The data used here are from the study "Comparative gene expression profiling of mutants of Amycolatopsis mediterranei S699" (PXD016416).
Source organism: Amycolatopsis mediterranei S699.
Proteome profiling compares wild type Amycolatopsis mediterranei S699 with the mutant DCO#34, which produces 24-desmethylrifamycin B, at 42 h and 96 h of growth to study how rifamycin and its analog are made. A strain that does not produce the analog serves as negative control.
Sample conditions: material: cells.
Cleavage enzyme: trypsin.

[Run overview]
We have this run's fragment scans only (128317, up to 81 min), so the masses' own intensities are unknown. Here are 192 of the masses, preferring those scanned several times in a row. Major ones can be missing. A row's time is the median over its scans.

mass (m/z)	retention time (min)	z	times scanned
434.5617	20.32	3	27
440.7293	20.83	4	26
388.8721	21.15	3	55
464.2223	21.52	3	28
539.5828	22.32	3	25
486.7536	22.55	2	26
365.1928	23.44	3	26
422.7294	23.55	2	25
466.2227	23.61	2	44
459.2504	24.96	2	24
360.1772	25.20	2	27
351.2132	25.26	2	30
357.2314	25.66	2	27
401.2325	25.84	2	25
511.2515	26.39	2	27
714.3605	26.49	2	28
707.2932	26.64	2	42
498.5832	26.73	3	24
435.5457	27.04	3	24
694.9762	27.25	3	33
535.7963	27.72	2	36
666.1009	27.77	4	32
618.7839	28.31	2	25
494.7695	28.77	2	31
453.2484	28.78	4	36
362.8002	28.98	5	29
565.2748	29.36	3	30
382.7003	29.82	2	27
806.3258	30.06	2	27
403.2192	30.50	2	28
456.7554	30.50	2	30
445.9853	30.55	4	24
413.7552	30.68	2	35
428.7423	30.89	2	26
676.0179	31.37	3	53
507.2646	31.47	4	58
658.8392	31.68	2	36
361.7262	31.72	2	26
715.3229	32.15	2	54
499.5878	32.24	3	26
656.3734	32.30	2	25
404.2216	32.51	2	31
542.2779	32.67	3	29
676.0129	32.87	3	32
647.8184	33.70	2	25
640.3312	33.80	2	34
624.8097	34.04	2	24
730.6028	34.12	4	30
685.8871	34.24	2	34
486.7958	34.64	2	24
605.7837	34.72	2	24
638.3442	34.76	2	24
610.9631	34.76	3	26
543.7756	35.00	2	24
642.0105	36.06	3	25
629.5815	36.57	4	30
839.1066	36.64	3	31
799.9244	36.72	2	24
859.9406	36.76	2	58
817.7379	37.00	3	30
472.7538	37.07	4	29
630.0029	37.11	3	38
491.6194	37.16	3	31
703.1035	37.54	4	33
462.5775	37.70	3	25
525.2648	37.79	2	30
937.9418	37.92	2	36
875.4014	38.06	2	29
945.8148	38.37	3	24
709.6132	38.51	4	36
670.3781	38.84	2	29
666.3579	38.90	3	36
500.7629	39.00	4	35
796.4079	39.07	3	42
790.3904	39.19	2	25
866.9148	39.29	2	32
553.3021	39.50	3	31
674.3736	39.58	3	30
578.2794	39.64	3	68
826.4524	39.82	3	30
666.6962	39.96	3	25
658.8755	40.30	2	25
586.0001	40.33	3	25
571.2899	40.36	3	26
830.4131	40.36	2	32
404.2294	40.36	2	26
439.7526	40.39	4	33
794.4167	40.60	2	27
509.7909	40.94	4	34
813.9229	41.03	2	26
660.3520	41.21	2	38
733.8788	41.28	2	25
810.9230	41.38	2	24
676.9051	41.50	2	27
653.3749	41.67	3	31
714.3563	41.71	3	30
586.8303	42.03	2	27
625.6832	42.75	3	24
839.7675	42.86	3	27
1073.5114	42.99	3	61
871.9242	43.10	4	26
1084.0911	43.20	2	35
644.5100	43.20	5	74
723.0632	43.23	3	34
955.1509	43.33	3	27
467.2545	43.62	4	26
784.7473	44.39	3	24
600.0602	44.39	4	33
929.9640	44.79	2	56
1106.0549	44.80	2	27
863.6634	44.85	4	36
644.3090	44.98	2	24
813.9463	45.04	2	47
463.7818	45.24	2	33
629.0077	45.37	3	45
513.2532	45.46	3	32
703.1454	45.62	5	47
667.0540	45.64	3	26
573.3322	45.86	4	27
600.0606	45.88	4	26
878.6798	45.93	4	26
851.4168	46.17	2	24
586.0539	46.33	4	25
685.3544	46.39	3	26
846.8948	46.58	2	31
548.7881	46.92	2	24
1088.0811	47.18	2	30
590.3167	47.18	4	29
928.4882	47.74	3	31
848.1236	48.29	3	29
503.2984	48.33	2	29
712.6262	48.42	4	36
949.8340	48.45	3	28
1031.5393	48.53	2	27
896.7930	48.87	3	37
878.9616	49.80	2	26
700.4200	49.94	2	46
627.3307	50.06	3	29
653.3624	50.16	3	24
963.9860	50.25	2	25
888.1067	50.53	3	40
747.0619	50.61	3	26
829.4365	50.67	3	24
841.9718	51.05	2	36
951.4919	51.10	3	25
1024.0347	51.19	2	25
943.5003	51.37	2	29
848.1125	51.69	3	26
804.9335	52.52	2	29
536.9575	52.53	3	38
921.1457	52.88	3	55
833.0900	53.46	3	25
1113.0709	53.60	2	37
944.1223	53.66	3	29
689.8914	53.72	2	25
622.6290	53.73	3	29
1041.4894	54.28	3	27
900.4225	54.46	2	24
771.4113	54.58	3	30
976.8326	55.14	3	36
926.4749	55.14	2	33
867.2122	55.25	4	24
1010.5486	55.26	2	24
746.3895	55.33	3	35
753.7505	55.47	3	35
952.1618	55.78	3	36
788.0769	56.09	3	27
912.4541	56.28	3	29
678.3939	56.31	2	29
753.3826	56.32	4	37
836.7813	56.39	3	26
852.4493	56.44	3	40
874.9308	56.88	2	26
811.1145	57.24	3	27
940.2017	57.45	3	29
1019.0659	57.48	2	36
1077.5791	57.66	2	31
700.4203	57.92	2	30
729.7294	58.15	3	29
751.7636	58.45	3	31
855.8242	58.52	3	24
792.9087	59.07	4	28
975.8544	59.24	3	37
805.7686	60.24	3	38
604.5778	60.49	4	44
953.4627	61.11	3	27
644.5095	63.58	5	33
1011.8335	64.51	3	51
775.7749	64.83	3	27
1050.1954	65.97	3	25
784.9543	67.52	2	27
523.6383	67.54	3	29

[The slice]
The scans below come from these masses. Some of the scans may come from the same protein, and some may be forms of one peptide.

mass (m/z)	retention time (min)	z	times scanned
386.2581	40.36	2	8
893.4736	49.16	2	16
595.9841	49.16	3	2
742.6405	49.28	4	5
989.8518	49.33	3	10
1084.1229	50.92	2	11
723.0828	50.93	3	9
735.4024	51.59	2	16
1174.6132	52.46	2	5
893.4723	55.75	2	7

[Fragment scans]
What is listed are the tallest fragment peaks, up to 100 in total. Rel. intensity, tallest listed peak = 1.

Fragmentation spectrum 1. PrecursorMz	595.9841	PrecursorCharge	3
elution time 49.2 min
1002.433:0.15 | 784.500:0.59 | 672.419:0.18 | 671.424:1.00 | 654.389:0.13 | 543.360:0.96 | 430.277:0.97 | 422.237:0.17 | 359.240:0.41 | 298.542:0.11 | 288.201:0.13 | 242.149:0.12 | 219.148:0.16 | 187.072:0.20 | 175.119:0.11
Suggested sequence: GEISNEDTGVLQLAALR [near certain]
From: D-3-phosphoglycerate dehydrogenase (RAM_08605, A0A9R0U723)
Peak identities:
y1	175.119
b2	187.072
int LQ	242.149
y2	288.201
y3	359.240
y4	430.277
y5	543.360
y6-NH3	654.389
y6	671.424
y7	784.500
b10	1002.433

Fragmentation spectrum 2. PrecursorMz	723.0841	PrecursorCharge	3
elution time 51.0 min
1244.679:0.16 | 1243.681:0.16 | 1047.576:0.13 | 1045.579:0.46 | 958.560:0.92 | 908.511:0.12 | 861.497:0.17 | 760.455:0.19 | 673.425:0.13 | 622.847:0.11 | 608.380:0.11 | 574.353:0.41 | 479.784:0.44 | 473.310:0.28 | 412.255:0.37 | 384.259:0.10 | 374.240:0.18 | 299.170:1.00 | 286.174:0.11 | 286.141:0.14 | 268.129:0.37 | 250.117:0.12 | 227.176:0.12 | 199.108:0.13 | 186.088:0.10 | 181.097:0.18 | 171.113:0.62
Suggested sequence: LGQLLTALNPTSPTSVTVQVK [near certain]
From: D-3-phosphoglycerate dehydrogenase (RAM_08605, A0A9R0U723)
Peak identities:
b2	171.113
int PT-H2O	181.097
int GQ	186.088
int PT	199.108
int LL	227.176
int PTS-H2O	268.129
int PTS	286.141
int LTA	286.174
b3	299.170
y3	374.240
a4	384.259
b4	412.255
y4	473.310
y9++	479.784
y5	574.353
b6-H2O	608.380
y6	673.425
y7	760.455
y8	861.497
y9	958.560
y10	1045.579
y12	1243.681
y12 isotope	1244.679

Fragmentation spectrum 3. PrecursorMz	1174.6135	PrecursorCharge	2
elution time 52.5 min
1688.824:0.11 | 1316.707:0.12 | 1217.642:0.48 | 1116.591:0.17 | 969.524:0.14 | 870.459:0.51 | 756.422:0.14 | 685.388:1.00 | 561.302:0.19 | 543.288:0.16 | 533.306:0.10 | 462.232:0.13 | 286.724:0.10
Suggested sequence: GVFTGVVEDQVTFVNAPQLAEK [very likely]
From: D-3-phosphoglycerate dehydrogenase (RAM_08605, A0A9R0U723)
Peak identities:
b5	462.232
a6	533.306
b6-H2O	543.288
b6	561.302
y6	685.388
y7	756.422
y8	870.459
y9	969.524
y10	1116.591
y11	1217.642
y12	1316.707
y15	1688.824

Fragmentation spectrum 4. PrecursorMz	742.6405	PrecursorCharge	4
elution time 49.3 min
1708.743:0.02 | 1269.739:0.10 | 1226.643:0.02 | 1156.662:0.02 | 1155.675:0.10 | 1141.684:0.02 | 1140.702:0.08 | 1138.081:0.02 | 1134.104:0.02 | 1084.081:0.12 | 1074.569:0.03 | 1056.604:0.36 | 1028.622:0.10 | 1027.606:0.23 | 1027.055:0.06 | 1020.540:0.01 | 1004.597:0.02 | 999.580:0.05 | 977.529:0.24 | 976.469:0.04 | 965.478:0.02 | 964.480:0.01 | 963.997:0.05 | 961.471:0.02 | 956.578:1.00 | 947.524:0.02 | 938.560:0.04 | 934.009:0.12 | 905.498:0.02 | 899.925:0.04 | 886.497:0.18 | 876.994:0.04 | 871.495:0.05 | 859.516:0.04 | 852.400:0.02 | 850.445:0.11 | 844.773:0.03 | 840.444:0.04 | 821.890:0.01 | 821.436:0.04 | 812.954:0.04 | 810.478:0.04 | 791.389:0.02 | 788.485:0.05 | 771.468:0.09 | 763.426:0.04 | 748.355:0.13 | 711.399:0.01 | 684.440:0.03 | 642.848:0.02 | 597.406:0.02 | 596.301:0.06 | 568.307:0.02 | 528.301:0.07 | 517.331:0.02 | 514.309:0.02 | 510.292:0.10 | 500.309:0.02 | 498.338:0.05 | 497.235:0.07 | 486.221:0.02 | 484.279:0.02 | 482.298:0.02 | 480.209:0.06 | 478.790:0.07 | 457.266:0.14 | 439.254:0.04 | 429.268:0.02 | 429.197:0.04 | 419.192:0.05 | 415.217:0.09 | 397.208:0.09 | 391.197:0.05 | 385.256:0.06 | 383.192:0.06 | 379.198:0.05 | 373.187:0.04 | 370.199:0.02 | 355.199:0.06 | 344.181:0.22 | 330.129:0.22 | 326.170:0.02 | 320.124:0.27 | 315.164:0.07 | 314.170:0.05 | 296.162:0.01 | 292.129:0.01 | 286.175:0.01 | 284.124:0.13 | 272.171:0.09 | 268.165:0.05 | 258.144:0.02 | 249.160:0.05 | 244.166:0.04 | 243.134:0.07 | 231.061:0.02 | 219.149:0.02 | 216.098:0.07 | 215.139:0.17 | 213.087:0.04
Suggested sequence: GDFVPDAVNVSGGGAVGEHVRPYLSLVQK [very likely]
From: D-3-phosphoglycerate dehydrogenase (RAM_08605, A0A9R0U723)
Peak identities:
y4++	244.166
y2-NH3	258.144
a3	292.129
b3	320.124
a4	391.197
b4	419.192
y13++	763.426
y14++	812.954
y25+++	850.445
y16++	876.994
y17++	905.498
y18++	934.009
y19++	977.529
y20++	1027.055
y21++	1084.081
y24++	1226.643
Another precursor seems to contribute: TIELAPAGTLTGLVK (2+), giving b2 215.139, b3 344.181, b4 457.266, y5 517.331, b5 528.301, y8 788.485, y9 859.516, y10 956.578, y11 1027.606, y12 1140.702, y13 1269.739

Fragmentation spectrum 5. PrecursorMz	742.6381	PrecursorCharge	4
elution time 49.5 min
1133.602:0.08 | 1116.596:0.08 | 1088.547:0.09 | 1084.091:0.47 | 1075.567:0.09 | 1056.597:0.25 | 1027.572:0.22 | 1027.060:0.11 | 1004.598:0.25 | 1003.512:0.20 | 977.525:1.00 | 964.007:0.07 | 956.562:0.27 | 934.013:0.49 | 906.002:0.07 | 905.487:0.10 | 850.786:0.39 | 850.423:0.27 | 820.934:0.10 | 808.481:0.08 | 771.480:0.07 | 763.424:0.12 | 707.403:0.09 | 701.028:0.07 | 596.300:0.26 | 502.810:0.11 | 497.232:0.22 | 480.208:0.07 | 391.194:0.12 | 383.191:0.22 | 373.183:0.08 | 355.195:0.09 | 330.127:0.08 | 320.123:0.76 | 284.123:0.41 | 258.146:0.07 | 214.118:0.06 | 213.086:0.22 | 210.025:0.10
The same precursor as scan 4 and at about the same time. Recurring here: scan 4's b3, y13++, y17++, y18++, y19++, y20++ and y21++.
Suggested sequence: GDFVPDAVNVSGGGAVGEHVRPYLSLVQK [very likely]
From: D-3-phosphoglycerate dehydrogenase (RAM_08605, A0A9R0U723)
Peak identities:
int PD	213.086
int VN	214.118
y2-NH3	258.146
int PDA	284.123
b3	320.123
int VPDA	383.191
int PDAVN	497.232
int PDAVNV	596.300
y13++	763.424
y17++	905.487
y18++	934.013
y19++	977.525
y20++	1027.060
y21-NH3++	1075.567
y21++	1084.091
y22++	1133.602

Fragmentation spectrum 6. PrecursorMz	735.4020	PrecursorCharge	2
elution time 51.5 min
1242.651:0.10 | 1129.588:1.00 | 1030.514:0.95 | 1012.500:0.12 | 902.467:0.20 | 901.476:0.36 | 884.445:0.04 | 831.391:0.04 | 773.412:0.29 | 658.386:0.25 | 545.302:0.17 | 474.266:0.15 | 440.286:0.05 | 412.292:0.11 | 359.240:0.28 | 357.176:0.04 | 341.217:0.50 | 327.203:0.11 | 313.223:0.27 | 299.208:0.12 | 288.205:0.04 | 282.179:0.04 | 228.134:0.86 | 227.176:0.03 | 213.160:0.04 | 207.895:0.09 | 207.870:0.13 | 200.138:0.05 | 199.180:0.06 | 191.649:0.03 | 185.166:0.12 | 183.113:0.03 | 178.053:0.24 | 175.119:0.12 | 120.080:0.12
Suggested sequence: GGLIVEQDLADALR [near certain]
From: D-3-phosphoglycerate dehydrogenase (RAM_08605, A0A9R0U723)
Peak identities:
y1	175.119
int IV-CO	185.166
int LI-CO	199.180
a3	200.138
int IV	213.160
int LI	227.176
b3	228.134
y2	288.205
a4	313.223
b4	341.217
int VEQ	357.176
y3	359.240
a5	412.292
b5	440.286
y4	474.266
y5	545.302
y6	658.386
y7	773.412
y8-NH3	884.445
y8	901.476
y9-H2O	1012.500
y9	1030.514
y10	1129.588

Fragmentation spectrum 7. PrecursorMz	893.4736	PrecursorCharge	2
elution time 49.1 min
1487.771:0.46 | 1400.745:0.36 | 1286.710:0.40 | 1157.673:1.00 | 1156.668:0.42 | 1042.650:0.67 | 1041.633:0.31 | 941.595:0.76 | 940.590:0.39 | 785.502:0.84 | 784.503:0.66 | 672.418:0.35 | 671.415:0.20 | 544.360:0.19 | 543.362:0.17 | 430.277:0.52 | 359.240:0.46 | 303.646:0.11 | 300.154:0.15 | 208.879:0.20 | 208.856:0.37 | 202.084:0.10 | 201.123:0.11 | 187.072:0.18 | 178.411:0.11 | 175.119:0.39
The same neutral mass as scan 1, at another charge and at about the same time. The peaks in common include that scan's b2, y1, y3, y4, y5, y6 and y7.
Suggested sequence: GEISNEDTGVLQLAALR [near certain]
From: D-3-phosphoglycerate dehydrogenase (RAM_08605, A0A9R0U723)
Peak identities:
y1	175.119
b2	187.072
b3	300.154
y3	359.240
y4	430.277
y5	543.362
y6	671.415
y7	784.503
y9	940.590
y10	1041.633
y11	1156.668

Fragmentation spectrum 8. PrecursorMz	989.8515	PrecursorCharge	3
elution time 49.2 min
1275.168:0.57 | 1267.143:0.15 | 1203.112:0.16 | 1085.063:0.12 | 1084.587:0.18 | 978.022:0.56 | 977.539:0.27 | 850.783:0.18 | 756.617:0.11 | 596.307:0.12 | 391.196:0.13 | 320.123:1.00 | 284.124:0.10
Suggested sequence: GDFVPDAVNVSGGGAVGEHVRPYLSLVQK [toss-up]
From: D-3-phosphoglycerate dehydrogenase (RAM_08605, A0A9R0U723), if the peptide is right
Peak identities:
int PDA	284.124
b3	320.123
int PDAVNV	596.307
y19++	977.539
y25++	1275.168

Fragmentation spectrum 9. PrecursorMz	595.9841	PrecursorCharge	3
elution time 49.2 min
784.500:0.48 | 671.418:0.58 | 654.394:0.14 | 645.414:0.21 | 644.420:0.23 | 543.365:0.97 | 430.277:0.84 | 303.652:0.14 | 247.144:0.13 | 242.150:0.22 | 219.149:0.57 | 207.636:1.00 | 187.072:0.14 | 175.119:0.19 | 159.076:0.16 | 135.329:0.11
The same precursor as scan 1 and at about the same time. The peaks in common include that scan's b2, y1, y4, y5, y6 and y7.
Suggested sequence: GEISNEDTGVLQLAALR [very likely]
From: D-3-phosphoglycerate dehydrogenase (RAM_08605, A0A9R0U723)
Peak identities:
a2	159.076
y1	175.119
b2	187.072
int LQ	242.150
y4	430.277
y5	543.365
y6-NH3	654.394
y6	671.418
y7	784.500

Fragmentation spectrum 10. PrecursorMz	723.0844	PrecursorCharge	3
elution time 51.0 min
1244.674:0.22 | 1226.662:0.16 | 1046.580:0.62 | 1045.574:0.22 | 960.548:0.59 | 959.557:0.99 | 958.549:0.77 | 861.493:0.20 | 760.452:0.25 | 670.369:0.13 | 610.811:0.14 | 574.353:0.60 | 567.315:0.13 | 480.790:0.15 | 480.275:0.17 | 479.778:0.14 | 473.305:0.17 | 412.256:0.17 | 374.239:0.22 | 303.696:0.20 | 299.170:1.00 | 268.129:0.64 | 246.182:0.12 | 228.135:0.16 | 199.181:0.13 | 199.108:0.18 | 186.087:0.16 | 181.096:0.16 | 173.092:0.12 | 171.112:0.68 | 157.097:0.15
Same precursor as scan 2 and at about the same time. Shared peaks include scan 2's y3, y4, y5, y7, y8, y9, y9++ and y10.
Suggested sequence: LGQLLTALNPTSPTSVTVQVK [near certain]
From: D-3-phosphoglycerate dehydrogenase (RAM_08605, A0A9R0U723)
Peak identities:
b2	171.112
int TA	173.092
int PT-H2O	181.096
int GQ	186.087
int PT	199.108
int LN	228.135
y2	246.182
b3	299.170
y3	374.239
b4	412.256
y4	473.305
y9++	479.778
y5	574.353
y13-H2O++	670.369
y7	760.452
y8	861.493
y9	958.549
y10	1045.574
y12-NH3	1226.662

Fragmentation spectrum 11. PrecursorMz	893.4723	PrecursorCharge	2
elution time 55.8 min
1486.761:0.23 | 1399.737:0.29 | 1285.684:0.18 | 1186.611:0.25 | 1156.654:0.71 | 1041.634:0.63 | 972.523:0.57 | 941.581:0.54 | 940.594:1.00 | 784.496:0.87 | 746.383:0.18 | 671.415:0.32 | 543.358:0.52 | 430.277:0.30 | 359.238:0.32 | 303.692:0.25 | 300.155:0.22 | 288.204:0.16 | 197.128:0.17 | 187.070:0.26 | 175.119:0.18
The same neutral mass as scan 1, at another charge, but 7 min later. The peaks in common include scan 1's b2, y1, y2, y3, y4, y5, y6 and y7.
Suggested sequence: GEISNEDTGVLQLAALR [near certain]
From: D-3-phosphoglycerate dehydrogenase (RAM_08605, A0A9R0U723)
Peak identities:
y1	175.119
b2	187.070
y2	288.204
b3	300.155
y3	359.238
y4	430.277
y5	543.358
y6	671.415
y7	784.496
y9	940.594
y10	1041.634
y11	1156.654
y12	1285.684
y13	1399.737
y14	1486.761

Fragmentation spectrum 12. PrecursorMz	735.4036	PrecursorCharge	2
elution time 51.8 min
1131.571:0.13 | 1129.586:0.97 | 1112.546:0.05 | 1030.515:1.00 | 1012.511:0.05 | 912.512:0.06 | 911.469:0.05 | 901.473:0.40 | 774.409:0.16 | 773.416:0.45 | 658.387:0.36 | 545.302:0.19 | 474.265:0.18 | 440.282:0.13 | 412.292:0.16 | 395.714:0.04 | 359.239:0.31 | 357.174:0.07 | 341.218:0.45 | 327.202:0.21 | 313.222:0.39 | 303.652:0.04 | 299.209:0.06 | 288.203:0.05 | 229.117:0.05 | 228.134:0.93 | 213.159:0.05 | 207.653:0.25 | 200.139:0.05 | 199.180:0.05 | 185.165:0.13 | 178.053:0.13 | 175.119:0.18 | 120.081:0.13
Same precursor as scan 6 and at about the same time. Shared peaks include scan 6's y3, y4, y5, y6, y7, y8, y9 and y10.
Suggested sequence: GGLIVEQDLADALR [near certain]
From: D-3-phosphoglycerate dehydrogenase (RAM_08605, A0A9R0U723)
Peak identities:
y1	175.119
int IV-CO	185.165
a3	200.139
int IV	213.159
b3	228.134
int VE	229.117
y2	288.203
a4	313.222
b4	341.218
int VEQ	357.174
y3	359.239
a5	412.292
b5	440.282
y4	474.265
y5	545.302
y6	658.387
y7	773.416
y8	901.473
y9-H2O	1012.511
y9	1030.515
y10	1129.586

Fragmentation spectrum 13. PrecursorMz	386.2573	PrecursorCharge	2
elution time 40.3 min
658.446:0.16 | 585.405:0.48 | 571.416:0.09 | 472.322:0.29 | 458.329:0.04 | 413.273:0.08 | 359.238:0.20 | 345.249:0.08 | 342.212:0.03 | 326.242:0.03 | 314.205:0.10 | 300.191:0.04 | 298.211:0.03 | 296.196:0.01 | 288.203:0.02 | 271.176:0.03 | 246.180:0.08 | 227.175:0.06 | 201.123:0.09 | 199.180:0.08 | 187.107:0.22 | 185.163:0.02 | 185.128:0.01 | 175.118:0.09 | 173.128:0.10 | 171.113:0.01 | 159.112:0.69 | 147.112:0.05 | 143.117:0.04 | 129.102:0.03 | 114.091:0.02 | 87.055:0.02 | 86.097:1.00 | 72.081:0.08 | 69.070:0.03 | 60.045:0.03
Suggested sequence: SVLLALR [near certain]
From: D-3-phosphoglycerate dehydrogenase (RAM_08605, A0A9R0U723)
Peak identities:
a1	60.045
V immonium	72.081
L/I immonium	86.097
a2	159.112
y1	175.118
int LA	185.128
b2	187.107
int LL-CO	199.180
int LL	227.175
y2-NH3	271.176
y2	288.203
int LLA	298.211
b3	300.191
int VLL	326.242
y3-NH3	342.212
y3	359.238
b4	413.273
y4	472.322
y5	585.405
Another precursor seems to contribute: ISLIVVK (2+), giving y1 147.112, b2 201.123, y2 246.180, b3 314.205, y3 345.249, y4 458.329, y5 571.416, y6 658.446

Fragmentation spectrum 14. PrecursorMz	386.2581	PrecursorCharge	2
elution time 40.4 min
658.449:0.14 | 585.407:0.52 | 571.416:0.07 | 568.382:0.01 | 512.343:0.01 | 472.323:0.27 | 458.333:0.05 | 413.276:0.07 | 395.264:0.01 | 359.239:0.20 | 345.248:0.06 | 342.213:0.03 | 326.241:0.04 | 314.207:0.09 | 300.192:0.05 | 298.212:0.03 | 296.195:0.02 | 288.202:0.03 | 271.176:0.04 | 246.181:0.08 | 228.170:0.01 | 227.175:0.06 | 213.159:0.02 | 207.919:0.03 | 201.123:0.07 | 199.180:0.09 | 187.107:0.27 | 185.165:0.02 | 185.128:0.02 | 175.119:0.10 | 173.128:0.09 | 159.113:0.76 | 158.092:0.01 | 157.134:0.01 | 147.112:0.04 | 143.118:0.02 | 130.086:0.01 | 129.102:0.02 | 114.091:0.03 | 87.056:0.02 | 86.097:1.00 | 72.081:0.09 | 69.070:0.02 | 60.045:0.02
Same precursor as scan 13 and at about the same time. Shared peaks include that scan's b2, b3, b4, y1, y2, y3, y4 and y5.
Suggested sequence: SVLLALR [near certain]
From: D-3-phosphoglycerate dehydrogenase (RAM_08605, A0A9R0U723)
Peak identities:
a1	60.045
V immonium	72.081
L/I immonium	86.097
int LA-CO	157.134
y1-NH3	158.092
a2	159.113
y1	175.119
int LA	185.128
int VL-CO	185.165
b2	187.107
int LL-CO	199.180
int VL	213.159
int LL	227.175
y2-NH3	271.176
y2	288.202
int LLA	298.212
b3	300.192
int VLL	326.241
y3-NH3	342.213
y3	359.239
b4-H2O	395.264
b4	413.276
y4	472.323
y5-NH3	568.382
y5	585.407
Another precursor seems to contribute: ISLIVVK (2+), giving y1 147.112, b2 201.123, y2 246.181, b3 314.207, y3 345.248, y4 458.333, y5 571.416, y6 658.449

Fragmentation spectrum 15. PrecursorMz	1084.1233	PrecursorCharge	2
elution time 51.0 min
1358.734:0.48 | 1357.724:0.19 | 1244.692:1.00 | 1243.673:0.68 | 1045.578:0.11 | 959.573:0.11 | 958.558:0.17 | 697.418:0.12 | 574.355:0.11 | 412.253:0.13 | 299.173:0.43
Same neutral mass as scan 10, at another charge and at about the same time. The peaks in common include scan 10's b3, b4, y5, y9 and y10.
Suggested sequence: LGQLLTALNPTSPTSVTVQVK [very likely]
From: D-3-phosphoglycerate dehydrogenase (RAM_08605, A0A9R0U723)
Peak identities:
b3	299.173
b4	412.253
y5	574.355
b7	697.418
y9	958.558
y10	1045.578
y12	1243.673
y13	1357.724

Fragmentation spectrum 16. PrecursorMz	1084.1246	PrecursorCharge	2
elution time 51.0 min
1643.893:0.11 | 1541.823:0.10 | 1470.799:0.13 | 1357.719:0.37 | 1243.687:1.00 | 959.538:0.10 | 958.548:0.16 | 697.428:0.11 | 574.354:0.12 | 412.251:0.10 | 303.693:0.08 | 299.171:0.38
Same precursor as scan 15 and at about the same time. The peaks in common include scan 15's b3, b4, b7, y5, y9, y12 and y13.
Suggested sequence: LGQLLTALNPTSPTSVTVQVK [very likely]
From: D-3-phosphoglycerate dehydrogenase (RAM_08605, A0A9R0U723)
Peak identities:
b3	299.171
b4	412.251
y5	574.354
b7	697.428
y9	958.548
y12	1243.687
y13	1357.719
y14	1470.799
y15	1541.823

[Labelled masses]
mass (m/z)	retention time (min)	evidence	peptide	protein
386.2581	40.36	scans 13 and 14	SVLLALR	D-3-phosphoglycerate dehydrogenase (A0A9R0U723)
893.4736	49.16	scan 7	GEISNEDTGVLQLAALR	D-3-phosphoglycerate dehydrogenase (A0A9R0U723)
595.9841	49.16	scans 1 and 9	GEISNEDTGVLQLAALR	D-3-phosphoglycerate dehydrogenase (A0A9R0U723)
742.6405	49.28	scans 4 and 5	GDFVPDAVNVSGGGAVGEHVRPYLSLVQK	D-3-phosphoglycerate dehydrogenase (A0A9R0U723)
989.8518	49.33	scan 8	GDFVPDAVNVSGGGAVGEHVRPYLSLVQK (uncertain)	D-3-phosphoglycerate dehydrogenase (A0A9R0U723), if the peptide is right
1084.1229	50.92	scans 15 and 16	LGQLLTALNPTSPTSVTVQVK	D-3-phosphoglycerate dehydrogenase (A0A9R0U723)
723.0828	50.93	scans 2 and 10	LGQLLTALNPTSPTSVTVQVK	D-3-phosphoglycerate dehydrogenase (A0A9R0U723)
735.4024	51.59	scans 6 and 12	GGLIVEQDLADALR	D-3-phosphoglycerate dehydrogenase (A0A9R0U723)
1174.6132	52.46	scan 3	GVFTGVVEDQVTFVNAPQLAEK	D-3-phosphoglycerate dehydrogenase (A0A9R0U723)
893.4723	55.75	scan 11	GEISNEDTGVLQLAALR	D-3-phosphoglycerate dehydrogenase (A0A9R0U723)

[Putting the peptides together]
- Scans 1, 2, 3, 4, 5, 6, 7, 9, 10, 11, 12, 13, 14, 15 and 16: 6 peptides of D-3-phosphoglycerate dehydrogenase (RAM_08605, A0A9R0U723). These scans cover residues 236-249 and 301-396 of its 532 residues. Scan 8 may belong here too.